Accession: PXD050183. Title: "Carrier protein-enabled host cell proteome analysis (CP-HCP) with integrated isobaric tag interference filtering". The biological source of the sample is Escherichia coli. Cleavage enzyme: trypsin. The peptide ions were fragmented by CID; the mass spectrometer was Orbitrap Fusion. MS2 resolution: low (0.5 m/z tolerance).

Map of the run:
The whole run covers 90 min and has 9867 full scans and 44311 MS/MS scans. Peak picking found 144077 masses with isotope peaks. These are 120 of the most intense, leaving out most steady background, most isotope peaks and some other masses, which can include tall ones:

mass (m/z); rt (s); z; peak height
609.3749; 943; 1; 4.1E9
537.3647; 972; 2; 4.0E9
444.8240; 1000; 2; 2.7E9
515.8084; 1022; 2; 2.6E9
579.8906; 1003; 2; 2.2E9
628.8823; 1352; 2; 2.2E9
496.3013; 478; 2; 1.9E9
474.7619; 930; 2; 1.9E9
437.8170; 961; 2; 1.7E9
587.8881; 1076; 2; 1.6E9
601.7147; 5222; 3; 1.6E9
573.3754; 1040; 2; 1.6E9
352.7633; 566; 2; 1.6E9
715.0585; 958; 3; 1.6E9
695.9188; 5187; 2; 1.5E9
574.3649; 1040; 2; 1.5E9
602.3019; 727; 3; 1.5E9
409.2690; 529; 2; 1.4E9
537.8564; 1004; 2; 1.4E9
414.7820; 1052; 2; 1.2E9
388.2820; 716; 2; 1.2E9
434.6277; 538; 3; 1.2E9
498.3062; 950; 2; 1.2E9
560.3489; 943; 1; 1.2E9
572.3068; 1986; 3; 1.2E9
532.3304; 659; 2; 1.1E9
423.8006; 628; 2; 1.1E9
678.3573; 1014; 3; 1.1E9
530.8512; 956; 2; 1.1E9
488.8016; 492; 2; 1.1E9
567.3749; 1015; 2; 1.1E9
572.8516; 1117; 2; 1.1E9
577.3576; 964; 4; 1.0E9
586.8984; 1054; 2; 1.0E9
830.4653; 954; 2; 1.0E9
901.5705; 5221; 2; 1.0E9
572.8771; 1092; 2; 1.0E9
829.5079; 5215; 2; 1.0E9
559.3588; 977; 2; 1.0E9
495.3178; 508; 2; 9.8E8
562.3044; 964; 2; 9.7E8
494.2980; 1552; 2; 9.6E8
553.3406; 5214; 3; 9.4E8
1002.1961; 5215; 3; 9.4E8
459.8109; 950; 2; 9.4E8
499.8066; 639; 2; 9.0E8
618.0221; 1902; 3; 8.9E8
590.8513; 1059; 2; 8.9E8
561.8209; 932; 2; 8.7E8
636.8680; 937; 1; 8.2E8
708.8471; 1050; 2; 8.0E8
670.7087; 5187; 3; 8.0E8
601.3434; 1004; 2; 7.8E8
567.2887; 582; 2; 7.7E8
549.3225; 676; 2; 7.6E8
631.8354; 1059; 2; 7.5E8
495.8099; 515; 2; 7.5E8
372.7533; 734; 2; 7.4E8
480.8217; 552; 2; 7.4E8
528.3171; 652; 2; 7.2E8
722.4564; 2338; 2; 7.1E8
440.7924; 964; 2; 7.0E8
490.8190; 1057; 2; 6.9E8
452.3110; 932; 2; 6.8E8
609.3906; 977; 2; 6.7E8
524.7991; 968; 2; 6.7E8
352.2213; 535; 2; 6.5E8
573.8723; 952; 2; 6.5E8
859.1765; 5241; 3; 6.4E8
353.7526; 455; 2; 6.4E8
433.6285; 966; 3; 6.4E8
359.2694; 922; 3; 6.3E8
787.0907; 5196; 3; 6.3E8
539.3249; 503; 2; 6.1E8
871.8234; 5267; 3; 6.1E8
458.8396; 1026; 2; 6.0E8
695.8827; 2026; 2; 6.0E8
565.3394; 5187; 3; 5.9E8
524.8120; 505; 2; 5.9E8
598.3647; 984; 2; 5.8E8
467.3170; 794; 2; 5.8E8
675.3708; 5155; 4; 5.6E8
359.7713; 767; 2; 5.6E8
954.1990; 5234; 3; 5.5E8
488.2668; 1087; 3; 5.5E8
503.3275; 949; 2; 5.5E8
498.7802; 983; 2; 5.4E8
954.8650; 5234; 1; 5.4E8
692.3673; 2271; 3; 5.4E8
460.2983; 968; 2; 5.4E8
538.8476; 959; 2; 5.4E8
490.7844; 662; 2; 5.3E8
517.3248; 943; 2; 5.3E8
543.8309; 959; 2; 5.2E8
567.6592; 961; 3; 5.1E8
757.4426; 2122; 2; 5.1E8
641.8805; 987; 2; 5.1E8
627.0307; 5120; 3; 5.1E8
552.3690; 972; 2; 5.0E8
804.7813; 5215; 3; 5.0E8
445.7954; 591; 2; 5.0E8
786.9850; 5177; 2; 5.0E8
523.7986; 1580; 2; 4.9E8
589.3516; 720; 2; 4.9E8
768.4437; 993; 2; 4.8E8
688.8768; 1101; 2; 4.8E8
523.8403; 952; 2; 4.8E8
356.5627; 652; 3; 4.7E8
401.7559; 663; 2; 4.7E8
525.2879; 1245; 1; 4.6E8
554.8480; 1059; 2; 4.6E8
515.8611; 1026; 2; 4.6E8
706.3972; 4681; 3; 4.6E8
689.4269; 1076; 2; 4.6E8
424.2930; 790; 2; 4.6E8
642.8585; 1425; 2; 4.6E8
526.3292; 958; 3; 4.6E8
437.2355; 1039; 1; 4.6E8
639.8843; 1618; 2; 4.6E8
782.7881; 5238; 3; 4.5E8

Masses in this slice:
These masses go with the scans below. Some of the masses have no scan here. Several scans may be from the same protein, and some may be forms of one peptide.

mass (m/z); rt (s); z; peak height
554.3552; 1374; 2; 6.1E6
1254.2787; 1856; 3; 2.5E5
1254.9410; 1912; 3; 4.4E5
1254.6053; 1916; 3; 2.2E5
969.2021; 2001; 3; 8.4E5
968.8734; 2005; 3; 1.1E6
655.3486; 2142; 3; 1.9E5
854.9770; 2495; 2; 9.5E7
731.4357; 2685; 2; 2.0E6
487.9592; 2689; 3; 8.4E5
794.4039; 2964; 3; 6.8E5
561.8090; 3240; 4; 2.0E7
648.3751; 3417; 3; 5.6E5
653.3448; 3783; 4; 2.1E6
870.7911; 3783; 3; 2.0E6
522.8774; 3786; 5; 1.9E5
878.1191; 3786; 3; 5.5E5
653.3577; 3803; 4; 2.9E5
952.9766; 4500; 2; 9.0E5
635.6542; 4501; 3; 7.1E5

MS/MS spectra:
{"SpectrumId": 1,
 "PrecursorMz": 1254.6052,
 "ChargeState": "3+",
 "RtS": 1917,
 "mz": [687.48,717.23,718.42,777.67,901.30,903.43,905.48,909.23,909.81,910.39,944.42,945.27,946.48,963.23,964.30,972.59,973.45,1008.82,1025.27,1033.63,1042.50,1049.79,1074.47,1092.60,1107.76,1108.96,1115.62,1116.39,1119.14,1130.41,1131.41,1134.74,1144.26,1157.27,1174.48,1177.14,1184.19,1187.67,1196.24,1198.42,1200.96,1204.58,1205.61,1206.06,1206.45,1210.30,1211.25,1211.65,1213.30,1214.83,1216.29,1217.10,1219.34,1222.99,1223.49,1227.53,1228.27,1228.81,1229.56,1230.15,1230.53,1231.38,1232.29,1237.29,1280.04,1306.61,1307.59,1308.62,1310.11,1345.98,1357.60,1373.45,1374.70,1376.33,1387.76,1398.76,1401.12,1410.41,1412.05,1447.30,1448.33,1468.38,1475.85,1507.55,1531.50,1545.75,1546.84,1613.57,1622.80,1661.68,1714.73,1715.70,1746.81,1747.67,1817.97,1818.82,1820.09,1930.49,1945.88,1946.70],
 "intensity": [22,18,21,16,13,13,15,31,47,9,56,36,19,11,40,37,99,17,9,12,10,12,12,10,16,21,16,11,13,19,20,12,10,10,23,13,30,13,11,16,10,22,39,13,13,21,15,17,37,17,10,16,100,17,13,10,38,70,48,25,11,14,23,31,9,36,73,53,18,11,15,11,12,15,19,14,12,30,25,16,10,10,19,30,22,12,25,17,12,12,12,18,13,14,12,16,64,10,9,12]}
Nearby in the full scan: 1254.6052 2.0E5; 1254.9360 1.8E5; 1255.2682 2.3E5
Putative peptide: [TMT6plex]-AGYPVSVSSGATPAASNAPSVESAQN[Deamidated]GEPEQGNMLR picked at isotope +1, more likely than not
From: Probable L,D-transpeptidase YnhG (ynhG, P76193), if the peptide is right
Peak assignments: 718.42 = y_6 | 944.42 = y_8 | 1130.41 = y_10 | 1373.45 = y_12 | 687.48 = y_12²⁺ | 1531.50 = y_14 | 972.59 = y_18²⁺ | 1144.26 = y_22²⁺ | 1228.27 = y_24²⁺ | 717.23 = b_5 | 903.43 = b_7 | 1205.61 = b_11 | 1306.61 = b_12 | 1545.75 = b_15 | 1746.81 = b_17 | 1817.97 = b_18 | 909.81 = b_18²⁺ | 1115.62 = b_22²⁺ | 1227.53 = y_11-H2O | 1187.67 = b_11-H2O | 945.27 = y_8+i | 1747.67 = b_17+i

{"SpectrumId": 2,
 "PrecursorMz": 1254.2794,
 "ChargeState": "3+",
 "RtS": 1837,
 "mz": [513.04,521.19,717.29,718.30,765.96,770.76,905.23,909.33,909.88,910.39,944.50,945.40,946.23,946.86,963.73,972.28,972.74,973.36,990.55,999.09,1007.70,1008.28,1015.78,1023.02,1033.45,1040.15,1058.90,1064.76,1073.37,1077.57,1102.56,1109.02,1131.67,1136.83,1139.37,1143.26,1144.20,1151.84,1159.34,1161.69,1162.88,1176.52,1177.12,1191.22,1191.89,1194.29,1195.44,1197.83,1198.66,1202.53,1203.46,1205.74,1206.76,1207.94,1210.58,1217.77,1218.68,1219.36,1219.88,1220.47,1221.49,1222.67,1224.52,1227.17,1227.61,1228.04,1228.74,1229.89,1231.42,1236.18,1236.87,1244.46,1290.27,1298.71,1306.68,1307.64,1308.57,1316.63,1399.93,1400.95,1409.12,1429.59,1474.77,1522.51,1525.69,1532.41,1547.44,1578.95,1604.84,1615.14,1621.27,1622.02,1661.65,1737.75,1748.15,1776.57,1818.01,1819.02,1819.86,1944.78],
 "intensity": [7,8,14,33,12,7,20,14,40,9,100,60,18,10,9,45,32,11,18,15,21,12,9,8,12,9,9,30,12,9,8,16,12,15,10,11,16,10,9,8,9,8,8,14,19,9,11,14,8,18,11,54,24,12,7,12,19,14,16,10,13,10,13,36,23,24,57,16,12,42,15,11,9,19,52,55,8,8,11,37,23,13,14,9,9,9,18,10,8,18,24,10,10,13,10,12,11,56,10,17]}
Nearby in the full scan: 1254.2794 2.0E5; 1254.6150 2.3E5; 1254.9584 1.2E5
Putative peptide: [TMT6plex]-AGYPVSVSSGATPAASN[Deamidated]APSVESAQNGEPEQGNMLR, more likely than not; else [TMT6plex]-AGYPVSVSSGATPAASNAPSVESAQN[Deamidated]GEPEQGNMLR, less likely; else [TMT6plex]-AGYPVSVSSGATPAASNAPSVESAQ[Deamidated]NGEPEQGNMLR, less likely
The site of the modification is ambiguous.
From: Probable L,D-transpeptidase YnhG (ynhG, P76193)
Peak assignments under the best match: 718.30 = y_6 | 944.50 = y_8 | 1073.37 = y_9 | 1244.46 = y_11 | 765.96 = y_14²⁺ | 972.28 = y_18²⁺ | 1007.70 = y_19²⁺ | 1064.76 = y_20²⁺ | 1144.20 = y_22²⁺ | 1429.59 = y_29²⁺ | 521.19 = b_3 | 717.29 = b_5 | 990.55 = b_8 | 1077.57 = b_9 | 1205.74 = b_11 | 1306.68 = b_12 | 1474.77 = b_14 | 1819.02 = b_18 | 909.88 = b_18²⁺ | 1195.44 = b_24²⁺ | 1316.63 = b_26²⁺ | 1409.12 = b_28²⁺ | 1615.14 = b_32²⁺ | 1227.61 = y_11-NH3 | 1604.84 = a_16 | 1522.51 = b_30²⁺ or y_31²⁺ | 945.40 = y_8+i | 1206.76 = b_11+i | 1819.86 = b_18+i

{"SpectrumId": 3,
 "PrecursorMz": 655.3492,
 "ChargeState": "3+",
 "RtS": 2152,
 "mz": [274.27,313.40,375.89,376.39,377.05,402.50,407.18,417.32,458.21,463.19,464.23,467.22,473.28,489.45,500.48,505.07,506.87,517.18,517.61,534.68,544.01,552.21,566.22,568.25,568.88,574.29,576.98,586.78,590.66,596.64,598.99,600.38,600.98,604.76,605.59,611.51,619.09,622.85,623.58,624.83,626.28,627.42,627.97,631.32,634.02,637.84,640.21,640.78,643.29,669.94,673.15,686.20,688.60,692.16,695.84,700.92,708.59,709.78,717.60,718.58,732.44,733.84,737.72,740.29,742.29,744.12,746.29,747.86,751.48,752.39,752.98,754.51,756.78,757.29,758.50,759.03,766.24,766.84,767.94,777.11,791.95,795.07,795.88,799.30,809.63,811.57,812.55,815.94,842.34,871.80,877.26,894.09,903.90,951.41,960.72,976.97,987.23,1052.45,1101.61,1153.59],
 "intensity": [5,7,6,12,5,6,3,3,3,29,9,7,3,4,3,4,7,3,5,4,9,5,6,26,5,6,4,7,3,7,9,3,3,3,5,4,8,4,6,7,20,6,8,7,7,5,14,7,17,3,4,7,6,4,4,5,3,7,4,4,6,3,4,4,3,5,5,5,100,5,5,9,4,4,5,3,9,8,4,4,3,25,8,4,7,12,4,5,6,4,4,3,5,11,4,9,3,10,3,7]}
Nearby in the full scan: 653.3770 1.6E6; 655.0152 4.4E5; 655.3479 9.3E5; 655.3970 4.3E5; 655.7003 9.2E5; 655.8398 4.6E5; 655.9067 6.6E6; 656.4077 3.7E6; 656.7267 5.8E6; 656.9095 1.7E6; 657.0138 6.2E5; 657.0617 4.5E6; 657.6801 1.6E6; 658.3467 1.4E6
Putative peptide: [TMT6plex]-IDC[Carbamidomethyl]VSFTTGQYSK[TMT6plex], highly likely
From: 6-phospho-beta-glucosidase BglA (bglA, Q46829)
Peak assignments: 376.39 = y_1 | 463.19 = y_2 | 626.28 = y_3 | 754.51 = y_4 | 458.21 = b_2 | 951.41 = b_6 | 1052.45 = b_7 | 1153.59 = b_8 | 751.48 = b_11²⁺ | 795.07 = b_12²⁺ | 568.25 = b_8-H2O²⁺ | 811.57 = y_12²⁺ or y_5 | 464.23 = y_2+i | 627.42 = y_3+i

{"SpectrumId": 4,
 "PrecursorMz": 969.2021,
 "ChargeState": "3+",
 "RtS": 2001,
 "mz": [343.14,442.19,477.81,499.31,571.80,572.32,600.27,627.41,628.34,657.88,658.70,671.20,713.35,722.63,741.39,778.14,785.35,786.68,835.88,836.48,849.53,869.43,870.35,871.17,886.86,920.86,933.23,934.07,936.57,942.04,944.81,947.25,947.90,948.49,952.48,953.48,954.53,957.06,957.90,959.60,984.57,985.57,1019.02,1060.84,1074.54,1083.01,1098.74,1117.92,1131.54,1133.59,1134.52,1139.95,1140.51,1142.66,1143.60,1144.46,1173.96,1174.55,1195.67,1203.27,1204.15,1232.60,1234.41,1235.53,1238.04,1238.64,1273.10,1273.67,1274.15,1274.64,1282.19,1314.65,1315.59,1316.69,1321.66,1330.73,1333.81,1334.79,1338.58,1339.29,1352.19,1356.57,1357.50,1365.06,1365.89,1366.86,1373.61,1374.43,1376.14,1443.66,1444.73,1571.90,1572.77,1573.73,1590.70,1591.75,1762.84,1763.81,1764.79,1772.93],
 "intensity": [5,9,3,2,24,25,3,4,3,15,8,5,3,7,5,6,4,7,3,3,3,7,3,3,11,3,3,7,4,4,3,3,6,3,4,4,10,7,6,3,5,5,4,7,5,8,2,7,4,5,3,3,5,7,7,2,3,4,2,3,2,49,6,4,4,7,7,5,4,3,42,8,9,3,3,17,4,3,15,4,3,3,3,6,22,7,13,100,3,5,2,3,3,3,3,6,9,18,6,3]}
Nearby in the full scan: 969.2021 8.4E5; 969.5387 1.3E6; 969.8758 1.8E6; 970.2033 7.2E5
Putative peptide: [TMT6plex]-LVGQNQTYTVQ[Deamidated]EGDK[TMT6plex]NLQAIAR, highly likely
From: Probable L,D-transpeptidase YnhG (ynhG, P76193)
Peak assignments: 785.35 = y_7 | 1142.66 = y_8 | 572.32 = y_8²⁺ | 1314.65 = y_10 | 657.88 = y_10²⁺ | 1443.66 = y_11 | 1572.77 = y_12 | 836.48 = y_13²⁺ | 1772.93 = y_14 | 886.86 = y_14²⁺ | 1019.02 = y_16²⁺ | 1083.01 = y_17²⁺ | 1232.60 = y_20²⁺ | 1282.19 = y_21²⁺ | 343.14 = b_1 | 442.19 = b_2 | 499.31 = b_3 | 627.41 = b_4 | 741.39 = b_5 | 869.43 = b_6 | 1133.59 = b_8 | 1333.81 = b_10 | 1591.75 = b_12 | 1763.81 = b_14 | 1174.55 = b_17²⁺ | 1238.64 = b_18²⁺ | 1330.73 = b_20²⁺ | 1365.89 = b_21²⁺ | 952.48 = b_7-H2O | 953.48 = b_7-NH3 | 1315.59 = b_10-H2O | 870.35 = b_6+i | 1134.52 = b_8+i | 1334.79 = b_10+i | 1764.79 = b_14+i

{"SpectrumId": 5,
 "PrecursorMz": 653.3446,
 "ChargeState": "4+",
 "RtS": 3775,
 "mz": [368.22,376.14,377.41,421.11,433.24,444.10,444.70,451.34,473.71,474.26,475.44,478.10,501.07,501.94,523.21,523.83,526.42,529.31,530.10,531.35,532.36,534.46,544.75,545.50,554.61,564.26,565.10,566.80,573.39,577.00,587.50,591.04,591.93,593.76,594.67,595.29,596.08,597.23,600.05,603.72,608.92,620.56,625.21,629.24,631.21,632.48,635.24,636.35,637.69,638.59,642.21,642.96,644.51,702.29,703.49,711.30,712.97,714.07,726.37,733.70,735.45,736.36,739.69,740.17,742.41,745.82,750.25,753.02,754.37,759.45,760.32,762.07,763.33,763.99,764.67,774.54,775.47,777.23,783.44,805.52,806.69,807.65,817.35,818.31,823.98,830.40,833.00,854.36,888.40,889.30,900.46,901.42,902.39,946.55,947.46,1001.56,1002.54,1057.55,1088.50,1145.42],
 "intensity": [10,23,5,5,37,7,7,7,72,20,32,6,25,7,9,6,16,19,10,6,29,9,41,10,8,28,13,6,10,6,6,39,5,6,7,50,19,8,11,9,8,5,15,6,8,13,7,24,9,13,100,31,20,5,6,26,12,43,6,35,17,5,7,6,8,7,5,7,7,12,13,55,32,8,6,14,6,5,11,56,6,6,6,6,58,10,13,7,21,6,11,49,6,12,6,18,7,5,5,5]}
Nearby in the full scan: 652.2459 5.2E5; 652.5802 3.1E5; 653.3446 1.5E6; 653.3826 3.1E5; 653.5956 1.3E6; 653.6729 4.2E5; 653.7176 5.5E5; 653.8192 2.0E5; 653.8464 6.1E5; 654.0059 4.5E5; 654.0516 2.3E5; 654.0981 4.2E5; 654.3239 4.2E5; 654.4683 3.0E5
Putative peptide: [TMT6plex]-AEGGTGDAISGFEGSVPNPYVK[TMT6plex], almost certain
From: 6-phospho-beta-glucosidase BglA (bglA, Q46829)
Peak assignments: 376.14 = y_1 | 475.44 = y_2 | 638.59 = y_3 | 735.45 = y_4 | 368.22 = y_4²⁺ | 946.55 = y_6 | 595.29 = y_9²⁺ | 733.70 = y_11²⁺ | 762.07 = y_12²⁺ | 805.52 = y_13²⁺ | 817.35 = b_7 | 888.40 = b_8 | 1001.56 = b_9 | 1088.50 = b_10 | 573.39 = b_11²⁺ | 711.30 = b_13²⁺ | 783.44 = b_15²⁺ | 833.00 = b_16²⁺ | 564.26 = b_11-H2O²⁺ | 774.54 = b_15-H2O²⁺ | 823.98 = b_16-H2O²⁺ | 736.36 = y_4+i | 889.30 = b_8+i | 947.46 = y_6+i | 1002.54 = b_9+i

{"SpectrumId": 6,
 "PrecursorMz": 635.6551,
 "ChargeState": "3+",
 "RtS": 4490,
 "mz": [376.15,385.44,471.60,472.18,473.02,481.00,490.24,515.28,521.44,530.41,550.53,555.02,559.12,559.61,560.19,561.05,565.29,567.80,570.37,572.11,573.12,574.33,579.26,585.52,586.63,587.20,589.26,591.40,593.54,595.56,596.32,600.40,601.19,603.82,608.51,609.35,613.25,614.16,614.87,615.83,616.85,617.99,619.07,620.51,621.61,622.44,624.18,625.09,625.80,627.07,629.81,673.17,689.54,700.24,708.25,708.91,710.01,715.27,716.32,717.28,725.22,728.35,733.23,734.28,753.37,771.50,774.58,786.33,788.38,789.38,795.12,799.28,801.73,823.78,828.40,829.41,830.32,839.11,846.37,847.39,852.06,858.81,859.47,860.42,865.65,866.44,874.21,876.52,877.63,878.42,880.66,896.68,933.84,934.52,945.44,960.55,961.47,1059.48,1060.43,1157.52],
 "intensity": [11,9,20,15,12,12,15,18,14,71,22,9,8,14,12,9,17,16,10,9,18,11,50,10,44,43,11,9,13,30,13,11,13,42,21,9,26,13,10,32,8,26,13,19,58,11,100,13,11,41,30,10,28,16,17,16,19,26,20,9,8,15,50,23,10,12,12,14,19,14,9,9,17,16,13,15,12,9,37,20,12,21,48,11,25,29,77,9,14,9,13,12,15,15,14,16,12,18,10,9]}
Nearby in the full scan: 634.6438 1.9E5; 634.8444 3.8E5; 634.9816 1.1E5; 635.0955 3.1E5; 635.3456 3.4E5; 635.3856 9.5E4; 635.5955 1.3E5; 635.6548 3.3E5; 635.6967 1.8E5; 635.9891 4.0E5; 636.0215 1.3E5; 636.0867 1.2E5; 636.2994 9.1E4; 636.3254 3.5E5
Putative peptide: [TMT6plex]-GYYPSYVLNEWER, almost certain
From: 6-phospho-beta-glucosidase BglA (bglA, Q46829)
Peak assignments: 490.24 = y_3 | 733.23 = y_5 | 846.37 = y_6 | 945.44 = y_7 | 728.35 = y_11²⁺ | 613.25 = b_3 | 960.55 = b_6 | 1059.48 = b_7 | 530.41 = b_7²⁺ | 586.63 = b_8²⁺ | 708.25 = b_10²⁺ | 614.16 = b_3+i | 734.28 = y_5+i | 847.39 = y_6+i | 961.47 = b_6+i | 1060.43 = b_7+i

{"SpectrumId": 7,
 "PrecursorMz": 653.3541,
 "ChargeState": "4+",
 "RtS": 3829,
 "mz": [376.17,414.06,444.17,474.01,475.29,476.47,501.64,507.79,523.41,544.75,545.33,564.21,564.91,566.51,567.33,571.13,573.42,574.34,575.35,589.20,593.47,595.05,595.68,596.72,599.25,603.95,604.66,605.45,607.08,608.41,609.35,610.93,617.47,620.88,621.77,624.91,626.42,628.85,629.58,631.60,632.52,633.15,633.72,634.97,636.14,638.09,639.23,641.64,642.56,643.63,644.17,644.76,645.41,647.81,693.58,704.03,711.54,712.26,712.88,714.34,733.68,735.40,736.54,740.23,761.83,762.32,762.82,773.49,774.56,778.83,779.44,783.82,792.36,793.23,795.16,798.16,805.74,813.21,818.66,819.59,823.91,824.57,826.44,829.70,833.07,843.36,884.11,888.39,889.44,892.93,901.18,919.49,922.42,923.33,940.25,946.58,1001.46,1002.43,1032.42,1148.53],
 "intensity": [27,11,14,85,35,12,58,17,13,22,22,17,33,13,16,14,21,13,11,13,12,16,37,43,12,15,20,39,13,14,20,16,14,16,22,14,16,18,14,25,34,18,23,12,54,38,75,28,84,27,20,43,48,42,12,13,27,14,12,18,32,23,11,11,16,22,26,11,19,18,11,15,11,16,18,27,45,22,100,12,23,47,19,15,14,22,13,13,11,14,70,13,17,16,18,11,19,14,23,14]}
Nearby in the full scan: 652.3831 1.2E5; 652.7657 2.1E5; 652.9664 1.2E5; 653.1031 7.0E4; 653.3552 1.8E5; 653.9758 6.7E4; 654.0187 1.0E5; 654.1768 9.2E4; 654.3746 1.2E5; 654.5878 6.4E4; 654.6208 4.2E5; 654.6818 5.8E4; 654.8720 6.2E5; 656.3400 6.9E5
Same precursor as scan 5. Shared peaks include scan 5's b_16²⁺, y_1, y_2, y_4, y_6, y_11²⁺, y_12²⁺ and y_13²⁺.
Putative peptide: [TMT6plex]-AEGGTGDAISGFEGSVPNPYVK[TMT6plex], highly likely
From: 6-phospho-beta-glucosidase BglA (bglA, Q46829)
Peak assignments: 376.17 = y_1 | 475.29 = y_2 | 735.40 = y_4 | 946.58 = y_6 | 474.01 = y_6²⁺ | 733.68 = y_11²⁺ | 761.83 = y_12²⁺ | 805.74 = y_13²⁺ | 645.41 = b_5 | 888.39 = b_8 | 1001.46 = b_9 | 573.42 = b_11²⁺ | 711.54 = b_13²⁺ | 833.07 = b_16²⁺ | 638.09 = y_3 or b_12-H2O²⁺ | 476.47 = y_2+i | 736.54 = y_4+i | 1002.43 = b_9+i

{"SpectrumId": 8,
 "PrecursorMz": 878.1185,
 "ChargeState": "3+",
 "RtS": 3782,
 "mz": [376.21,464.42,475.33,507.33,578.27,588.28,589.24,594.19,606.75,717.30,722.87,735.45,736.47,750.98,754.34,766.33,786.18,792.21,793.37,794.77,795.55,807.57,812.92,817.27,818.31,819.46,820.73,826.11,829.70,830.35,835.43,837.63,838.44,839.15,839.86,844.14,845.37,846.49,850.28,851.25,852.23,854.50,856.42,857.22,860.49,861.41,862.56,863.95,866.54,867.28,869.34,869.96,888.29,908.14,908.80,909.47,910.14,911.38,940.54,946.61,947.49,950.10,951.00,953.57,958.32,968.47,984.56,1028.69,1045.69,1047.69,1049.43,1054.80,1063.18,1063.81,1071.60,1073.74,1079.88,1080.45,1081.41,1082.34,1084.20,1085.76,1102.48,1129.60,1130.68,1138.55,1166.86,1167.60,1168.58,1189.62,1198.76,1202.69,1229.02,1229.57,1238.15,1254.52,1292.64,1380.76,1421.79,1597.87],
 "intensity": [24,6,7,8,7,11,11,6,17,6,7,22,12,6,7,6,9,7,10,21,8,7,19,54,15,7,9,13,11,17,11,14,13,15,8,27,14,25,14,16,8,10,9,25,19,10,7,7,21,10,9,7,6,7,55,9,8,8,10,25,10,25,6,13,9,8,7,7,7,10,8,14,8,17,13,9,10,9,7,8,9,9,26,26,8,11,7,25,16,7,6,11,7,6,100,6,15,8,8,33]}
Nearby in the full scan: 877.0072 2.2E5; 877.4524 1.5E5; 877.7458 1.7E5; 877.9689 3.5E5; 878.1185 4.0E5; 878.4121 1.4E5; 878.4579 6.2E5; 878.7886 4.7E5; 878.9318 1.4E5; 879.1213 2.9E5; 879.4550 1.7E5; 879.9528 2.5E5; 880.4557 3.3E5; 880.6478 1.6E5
Putative peptide: unidentified

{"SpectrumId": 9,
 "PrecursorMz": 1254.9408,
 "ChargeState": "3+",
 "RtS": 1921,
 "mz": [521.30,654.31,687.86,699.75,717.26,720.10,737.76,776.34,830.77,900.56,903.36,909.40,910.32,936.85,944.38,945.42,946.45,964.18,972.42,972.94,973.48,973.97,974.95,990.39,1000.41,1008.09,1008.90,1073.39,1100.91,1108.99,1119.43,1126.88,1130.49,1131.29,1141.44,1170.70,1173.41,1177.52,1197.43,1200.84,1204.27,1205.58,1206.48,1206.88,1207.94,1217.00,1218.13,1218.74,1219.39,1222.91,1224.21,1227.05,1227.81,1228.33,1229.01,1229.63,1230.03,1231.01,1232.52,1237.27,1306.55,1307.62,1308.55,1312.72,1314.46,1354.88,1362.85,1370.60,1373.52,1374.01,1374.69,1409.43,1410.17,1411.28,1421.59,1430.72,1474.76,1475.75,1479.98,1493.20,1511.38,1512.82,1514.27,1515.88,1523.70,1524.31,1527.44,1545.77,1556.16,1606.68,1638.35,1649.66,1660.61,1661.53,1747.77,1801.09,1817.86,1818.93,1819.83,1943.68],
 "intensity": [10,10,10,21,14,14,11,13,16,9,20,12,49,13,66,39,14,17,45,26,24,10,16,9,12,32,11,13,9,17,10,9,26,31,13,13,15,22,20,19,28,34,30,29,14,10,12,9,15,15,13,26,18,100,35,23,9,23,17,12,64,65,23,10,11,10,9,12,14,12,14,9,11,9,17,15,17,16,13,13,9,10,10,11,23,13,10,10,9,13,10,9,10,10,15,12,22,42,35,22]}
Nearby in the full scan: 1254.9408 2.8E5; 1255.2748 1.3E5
Putative peptide: [TMT6plex]-AGYPVSVSSGATPAASNAPSVESAQN[Deamidated]GEPEQGNMLR picked at isotope +2, highly likely
From: Probable L,D-transpeptidase YnhG (ynhG, P76193)
Peak assignments: 944.38 = y_8 | 1073.39 = y_9 | 1130.49 = y_10 | 1373.52 = y_12 | 1660.61 = y_15 | 830.77 = y_15²⁺ | 972.42 = y_18²⁺ | 1008.09 = y_19²⁺ | 1108.99 = y_21²⁺ | 1228.33 = y_24²⁺ | 521.30 = b_3 | 903.36 = b_7 | 1205.58 = b_11 | 1306.55 = b_12 | 1474.76 = b_14 | 1545.77 = b_15 | 1817.86 = b_18 | 909.40 = b_18²⁺ | 900.56 = b_18-H2O²⁺ | 945.42 = y_8+i | 1206.48 = b_11+i | 1475.75 = b_14+i | 1661.53 = y_15+i

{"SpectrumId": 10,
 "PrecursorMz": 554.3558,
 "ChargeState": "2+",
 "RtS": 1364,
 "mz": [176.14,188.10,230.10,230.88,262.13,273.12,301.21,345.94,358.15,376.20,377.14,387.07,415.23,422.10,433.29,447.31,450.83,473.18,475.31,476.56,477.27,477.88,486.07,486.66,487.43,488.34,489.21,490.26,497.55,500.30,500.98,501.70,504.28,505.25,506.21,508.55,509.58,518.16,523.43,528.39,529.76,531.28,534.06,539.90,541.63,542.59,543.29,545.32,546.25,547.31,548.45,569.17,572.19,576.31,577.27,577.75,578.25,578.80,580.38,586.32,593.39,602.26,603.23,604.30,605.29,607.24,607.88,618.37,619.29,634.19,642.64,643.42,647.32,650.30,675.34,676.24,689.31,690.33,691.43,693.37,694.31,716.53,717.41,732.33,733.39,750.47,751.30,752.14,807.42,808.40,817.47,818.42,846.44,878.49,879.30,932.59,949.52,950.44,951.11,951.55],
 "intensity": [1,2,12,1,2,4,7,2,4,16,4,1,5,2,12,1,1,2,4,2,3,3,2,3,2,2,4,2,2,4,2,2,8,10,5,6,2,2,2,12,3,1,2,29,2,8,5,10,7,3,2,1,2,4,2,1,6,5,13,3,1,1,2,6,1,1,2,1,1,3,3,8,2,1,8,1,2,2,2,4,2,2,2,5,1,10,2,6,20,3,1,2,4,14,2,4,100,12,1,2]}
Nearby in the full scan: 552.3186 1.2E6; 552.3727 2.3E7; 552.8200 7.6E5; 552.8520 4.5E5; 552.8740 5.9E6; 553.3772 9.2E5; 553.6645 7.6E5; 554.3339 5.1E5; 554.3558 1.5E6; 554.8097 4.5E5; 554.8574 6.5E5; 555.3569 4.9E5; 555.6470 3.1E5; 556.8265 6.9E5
Putative peptide: [TMT6plex]-AGGLFGK[TMT6plex], almost certain
From: Ubiquinone biosynthesis O-methyltransferase (ubiG, Q8XE29)
Peak assignments: 376.20 = y_1 | 433.29 = y_2 | 580.38 = y_3 | 693.37 = y_4 | 750.47 = y_5 | 807.42 = y_6 | 301.21 = b_1 | 358.15 = b_2 | 528.39 = b_4 | 675.34 = b_5 | 732.33 = b_6 | 273.12 = a_1 | 500.30 = a_4 | 545.32 = parent-H2O²⁺ | 377.14 = y_1+i | 676.24 = b_5+i | 694.31 = y_4+i | 751.30 = y_5+i | 808.40 = y_6+i

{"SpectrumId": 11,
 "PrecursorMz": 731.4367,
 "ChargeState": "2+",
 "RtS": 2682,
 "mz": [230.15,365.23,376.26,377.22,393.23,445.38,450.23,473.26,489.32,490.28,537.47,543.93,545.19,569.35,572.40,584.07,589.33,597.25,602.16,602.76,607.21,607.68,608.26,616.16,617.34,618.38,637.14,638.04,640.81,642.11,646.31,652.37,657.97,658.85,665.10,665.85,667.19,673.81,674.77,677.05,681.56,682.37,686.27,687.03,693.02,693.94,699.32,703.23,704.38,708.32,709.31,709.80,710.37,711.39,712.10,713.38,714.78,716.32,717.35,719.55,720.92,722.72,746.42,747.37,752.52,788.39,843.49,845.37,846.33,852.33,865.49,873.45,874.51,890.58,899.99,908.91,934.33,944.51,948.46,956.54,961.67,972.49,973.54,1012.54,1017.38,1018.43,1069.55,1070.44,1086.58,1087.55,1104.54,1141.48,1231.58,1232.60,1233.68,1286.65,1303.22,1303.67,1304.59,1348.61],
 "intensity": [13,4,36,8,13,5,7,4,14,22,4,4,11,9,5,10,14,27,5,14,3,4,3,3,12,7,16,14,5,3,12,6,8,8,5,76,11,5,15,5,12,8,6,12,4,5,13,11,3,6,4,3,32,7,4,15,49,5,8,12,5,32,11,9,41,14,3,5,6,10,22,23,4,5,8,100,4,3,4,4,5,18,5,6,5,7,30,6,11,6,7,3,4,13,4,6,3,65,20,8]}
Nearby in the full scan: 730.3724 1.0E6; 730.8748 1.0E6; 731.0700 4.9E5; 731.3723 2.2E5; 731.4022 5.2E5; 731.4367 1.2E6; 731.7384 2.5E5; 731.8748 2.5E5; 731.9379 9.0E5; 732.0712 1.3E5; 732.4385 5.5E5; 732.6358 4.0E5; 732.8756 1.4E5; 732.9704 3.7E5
Putative peptide: [TMT6plex]-YGFIYVNK[TMT6plex], almost certain
From: 6-phospho-beta-glucosidase BglA (bglA, Q46829)
Peak assignments: 376.26 = y_1 | 490.28 = y_2 | 589.33 = y_3 | 752.52 = y_4 | 865.49 = y_5 | 1012.54 = y_6 | 1069.55 = y_7 | 393.23 = b_1 | 450.23 = b_2 | 597.25 = b_3 | 710.37 = b_4 | 873.45 = b_5 | 972.49 = b_6 | 1086.58 = b_7 | 473.26 = y_2-NH3 | 572.40 = y_3-NH3 | 365.23 = a_1 | 569.35 = a_3 | 944.51 = a_6 | 722.72 = parent-H2O²⁺ | 377.22 = y_1+i | 711.39 = b_4+i | 874.51 = b_5+i | 973.54 = b_6+i | 1070.44 = y_7+i | 1087.55 = b_7+i

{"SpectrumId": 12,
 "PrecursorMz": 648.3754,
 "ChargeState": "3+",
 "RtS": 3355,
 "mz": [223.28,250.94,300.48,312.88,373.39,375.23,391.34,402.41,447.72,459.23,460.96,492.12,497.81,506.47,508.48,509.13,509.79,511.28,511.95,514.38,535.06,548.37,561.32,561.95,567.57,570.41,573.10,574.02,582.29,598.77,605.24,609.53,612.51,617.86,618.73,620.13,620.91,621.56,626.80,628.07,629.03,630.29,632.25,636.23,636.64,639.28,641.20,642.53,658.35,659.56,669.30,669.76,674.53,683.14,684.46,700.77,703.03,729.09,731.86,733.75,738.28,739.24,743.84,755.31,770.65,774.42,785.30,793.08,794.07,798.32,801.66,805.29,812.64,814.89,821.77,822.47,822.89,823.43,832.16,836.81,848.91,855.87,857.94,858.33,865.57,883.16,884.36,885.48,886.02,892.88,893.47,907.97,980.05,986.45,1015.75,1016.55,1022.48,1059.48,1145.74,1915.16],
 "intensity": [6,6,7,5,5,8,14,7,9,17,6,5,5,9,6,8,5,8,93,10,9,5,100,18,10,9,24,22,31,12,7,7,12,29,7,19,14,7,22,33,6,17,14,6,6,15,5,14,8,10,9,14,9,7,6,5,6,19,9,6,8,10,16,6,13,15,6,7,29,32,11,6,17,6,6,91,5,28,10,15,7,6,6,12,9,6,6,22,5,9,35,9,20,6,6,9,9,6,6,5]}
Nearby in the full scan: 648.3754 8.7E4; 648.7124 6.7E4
Putative peptide: unknown

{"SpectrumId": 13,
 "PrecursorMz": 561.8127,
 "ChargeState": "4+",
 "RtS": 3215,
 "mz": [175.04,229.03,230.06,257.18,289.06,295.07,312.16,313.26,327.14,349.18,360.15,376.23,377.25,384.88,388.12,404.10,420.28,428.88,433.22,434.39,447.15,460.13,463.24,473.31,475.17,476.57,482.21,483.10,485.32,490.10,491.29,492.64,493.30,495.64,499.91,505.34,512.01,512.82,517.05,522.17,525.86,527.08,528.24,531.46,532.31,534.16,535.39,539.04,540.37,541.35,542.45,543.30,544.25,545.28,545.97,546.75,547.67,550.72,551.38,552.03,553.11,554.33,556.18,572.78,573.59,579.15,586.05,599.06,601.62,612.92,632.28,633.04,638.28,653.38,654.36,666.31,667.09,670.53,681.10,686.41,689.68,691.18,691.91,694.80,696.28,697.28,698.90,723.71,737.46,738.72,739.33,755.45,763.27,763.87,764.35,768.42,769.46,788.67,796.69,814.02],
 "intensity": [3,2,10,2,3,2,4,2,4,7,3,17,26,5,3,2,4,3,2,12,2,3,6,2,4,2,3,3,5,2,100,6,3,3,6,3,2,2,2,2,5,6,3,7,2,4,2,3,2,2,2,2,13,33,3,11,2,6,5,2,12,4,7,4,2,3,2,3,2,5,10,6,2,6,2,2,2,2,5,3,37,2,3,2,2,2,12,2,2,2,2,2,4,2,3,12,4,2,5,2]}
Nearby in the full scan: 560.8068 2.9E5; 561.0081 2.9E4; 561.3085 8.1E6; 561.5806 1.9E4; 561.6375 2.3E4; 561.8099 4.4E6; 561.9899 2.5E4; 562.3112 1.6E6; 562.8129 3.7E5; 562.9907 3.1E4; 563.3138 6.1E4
Putative peptide: [TMT6plex]-LGPGVDVNYMLHTQNK[TMT6plex], almost certain
From: Ubiquinone biosynthesis O-methyltransferase (ubiG, Q8XE29)
Peak assignments: 376.23 = y_1 | 632.28 = y_8²⁺ | 689.68 = y_9²⁺ | 653.38 = b_5 | 768.42 = b_6 | 434.39 = b_7²⁺ | 491.29 = b_8²⁺ | 654.36 = b_5+i | 769.46 = b_6+i

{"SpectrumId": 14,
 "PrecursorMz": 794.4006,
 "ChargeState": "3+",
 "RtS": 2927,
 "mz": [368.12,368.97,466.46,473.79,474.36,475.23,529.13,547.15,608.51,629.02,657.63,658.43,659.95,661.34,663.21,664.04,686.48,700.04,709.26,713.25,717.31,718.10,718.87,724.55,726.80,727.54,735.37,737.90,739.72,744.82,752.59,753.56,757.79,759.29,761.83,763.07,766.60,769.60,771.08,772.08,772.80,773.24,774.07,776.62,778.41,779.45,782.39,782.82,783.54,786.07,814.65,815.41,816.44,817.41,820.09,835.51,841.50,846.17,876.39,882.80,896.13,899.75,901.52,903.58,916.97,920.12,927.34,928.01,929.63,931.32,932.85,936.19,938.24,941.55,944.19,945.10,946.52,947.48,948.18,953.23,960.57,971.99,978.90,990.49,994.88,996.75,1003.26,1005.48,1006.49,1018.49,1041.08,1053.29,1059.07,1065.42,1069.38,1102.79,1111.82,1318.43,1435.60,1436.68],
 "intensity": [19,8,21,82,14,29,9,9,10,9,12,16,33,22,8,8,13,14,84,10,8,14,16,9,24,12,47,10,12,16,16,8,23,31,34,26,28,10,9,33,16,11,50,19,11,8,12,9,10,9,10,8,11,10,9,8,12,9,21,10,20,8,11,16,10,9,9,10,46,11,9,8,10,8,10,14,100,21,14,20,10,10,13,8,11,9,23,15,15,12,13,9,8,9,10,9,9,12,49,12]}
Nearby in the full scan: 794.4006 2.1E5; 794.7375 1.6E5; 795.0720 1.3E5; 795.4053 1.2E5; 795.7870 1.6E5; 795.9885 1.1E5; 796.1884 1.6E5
Against scan 5, the neutral mass is about 229.17 Da lighter. Shared peaks include that scan's y_2, y_4, y_6 and y_12²⁺.
Putative peptide: AEGGTGDAISGFEGSVPNPYVK[TMT6plex], more likely than not
From: 6-phospho-beta-glucosidase BglA (bglA, Q46829), if the peptide is right
Peak assignments: 475.23 = y_2 | 735.37 = y_4 | 946.52 = y_6 | 473.79 = y_6²⁺ | 761.83 = y_12²⁺ | 1435.60 = b_16 | 709.26 = b_16-H2O²⁺ | 659.95 = y_10²⁺ or b_15-H2O²⁺ | 947.48 = y_6+i | 1436.68 = b_16+i

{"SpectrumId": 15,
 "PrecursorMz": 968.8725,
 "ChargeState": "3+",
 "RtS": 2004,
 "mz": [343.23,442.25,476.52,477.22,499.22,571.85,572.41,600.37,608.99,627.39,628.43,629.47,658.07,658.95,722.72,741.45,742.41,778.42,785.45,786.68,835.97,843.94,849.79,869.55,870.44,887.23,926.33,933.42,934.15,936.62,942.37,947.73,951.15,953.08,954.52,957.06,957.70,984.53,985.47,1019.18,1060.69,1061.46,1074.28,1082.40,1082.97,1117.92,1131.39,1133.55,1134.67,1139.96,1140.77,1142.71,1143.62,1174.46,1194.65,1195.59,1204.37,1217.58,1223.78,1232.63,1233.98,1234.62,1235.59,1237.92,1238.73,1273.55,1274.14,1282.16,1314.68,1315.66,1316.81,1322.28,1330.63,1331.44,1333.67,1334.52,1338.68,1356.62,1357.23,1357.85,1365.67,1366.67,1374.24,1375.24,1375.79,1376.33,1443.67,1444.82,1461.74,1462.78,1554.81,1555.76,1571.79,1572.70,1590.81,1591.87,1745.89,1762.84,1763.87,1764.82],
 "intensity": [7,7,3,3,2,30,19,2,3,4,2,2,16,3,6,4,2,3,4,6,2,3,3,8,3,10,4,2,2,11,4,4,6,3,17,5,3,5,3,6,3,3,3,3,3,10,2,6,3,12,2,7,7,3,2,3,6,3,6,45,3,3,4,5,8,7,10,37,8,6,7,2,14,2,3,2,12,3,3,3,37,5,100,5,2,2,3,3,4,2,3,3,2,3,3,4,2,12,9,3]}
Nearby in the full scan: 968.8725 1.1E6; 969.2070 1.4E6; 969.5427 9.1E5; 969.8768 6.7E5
Compared with scan 4, this peptide measures about 0.99 Da lighter. Recurring here: that scan's b_21²⁺, y_7, y_8, y_8²⁺, y_10, y_10²⁺, y_20²⁺ and y_21²⁺.
Putative peptide: [TMT6plex]-LVGQNQTYTVQEGDK[TMT6plex]NLQAIAR, almost certain
From: Probable L,D-transpeptidase YnhG (ynhG, P76193)
Peak assignments: 785.45 = y_7 | 1142.71 = y_8 | 571.85 = y_8²⁺ | 1314.68 = y_10 | 658.07 = y_10²⁺ | 1571.79 = y_12 | 835.97 = y_13²⁺ | 1139.96 = y_18²⁺ | 1232.63 = y_20²⁺ | 1282.16 = y_21²⁺ | 343.23 = b_1 | 442.25 = b_2 | 499.22 = b_3 | 627.39 = b_4 | 741.45 = b_5 | 869.55 = b_6 | 1133.55 = b_8 | 1234.62 = b_9 | 1333.67 = b_10 | 1461.74 = b_11 | 1590.81 = b_12 | 1762.84 = b_14 | 1060.69 = b_15²⁺ | 1117.92 = b_16²⁺ | 1274.14 = b_19²⁺ | 1330.63 = b_20²⁺ | 1365.67 = b_21²⁺ | 1217.58 = b_9-NH3 | 742.41 = b_5+i | 870.44 = b_6+i | 1134.67 = b_8+i | 1334.52 = b_10+i | 1462.78 = b_11+i | 1763.87 = b_14+i

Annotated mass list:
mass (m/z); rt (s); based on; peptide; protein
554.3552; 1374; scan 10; [TMT6plex]-AGGLFGK[TMT6plex]; ubiG
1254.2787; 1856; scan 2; [TMT6plex]-AGYPVSVSSGATPAASN[Deamidated]APSVESAQNGEPEQGNMLR (site uncertain); ynhG
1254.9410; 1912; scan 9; [TMT6plex]-AGYPVSVSSGATPAASNAPSVESAQN[Deamidated]GEPEQGNMLR picked at isotope +2; ynhG
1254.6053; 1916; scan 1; [TMT6plex]-AGYPVSVSSGATPAASNAPSVESAQN[Deamidated]GEPEQGNMLR picked at isotope +1 (uncertain); ynhG, if the peptide is right
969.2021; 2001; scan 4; [TMT6plex]-LVGQNQTYTVQ[Deamidated]EGDK[TMT6plex]NLQAIAR; ynhG
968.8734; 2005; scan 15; [TMT6plex]-LVGQNQTYTVQEGDK[TMT6plex]NLQAIAR; ynhG
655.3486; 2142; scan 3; [TMT6plex]-IDC[Carbamidomethyl]VSFTTGQYSK[TMT6plex]; bglA
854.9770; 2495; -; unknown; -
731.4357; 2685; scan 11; [TMT6plex]-YGFIYVNK[TMT6plex]; bglA
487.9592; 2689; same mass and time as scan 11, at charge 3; [TMT6plex]-YGFIYVNK[TMT6plex]; bglA
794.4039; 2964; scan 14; AEGGTGDAISGFEGSVPNPYVK[TMT6plex] (uncertain); bglA, if the peptide is right
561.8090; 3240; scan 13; [TMT6plex]-LGPGVDVNYMLHTQNK[TMT6plex]; ubiG
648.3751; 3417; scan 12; unknown; -
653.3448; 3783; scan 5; [TMT6plex]-AEGGTGDAISGFEGSVPNPYVK[TMT6plex]; bglA
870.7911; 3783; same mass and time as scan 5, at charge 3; [TMT6plex]-AEGGTGDAISGFEGSVPNPYVK[TMT6plex]; bglA
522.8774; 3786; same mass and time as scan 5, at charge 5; [TMT6plex]-AEGGTGDAISGFEGSVPNPYVK[TMT6plex]; bglA
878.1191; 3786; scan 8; unknown; -
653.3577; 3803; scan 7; [TMT6plex]-AEGGTGDAISGFEGSVPNPYVK[TMT6plex]; bglA
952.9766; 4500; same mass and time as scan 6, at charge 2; [TMT6plex]-GYYPSYVLNEWER; bglA
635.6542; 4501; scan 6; [TMT6plex]-GYYPSYVLNEWER; bglA

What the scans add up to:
- Scans 2, 4, 9 and 15: 2 peptides of Probable L,D-transpeptidase YnhG (ynhG, P76193). These scans cover residues 35-56 and 296-331 of its 334 residues. Scan 1 may belong here too.
- Scans 3, 5, 6, 7 and 11: 4 peptides of 6-phospho-beta-glucosidase BglA (bglA, Q46829). These scans cover residues 277-289, 324-345, 428-440 and 442-449 of its 479 residues. Scan 14 may belong here too.
- Scans 10 and 13: 2 peptides of Ubiquinone biosynthesis O-methyltransferase (ubiG, Q8XE29). These scans cover residues 52-58 and 225-240 of its 240 residues.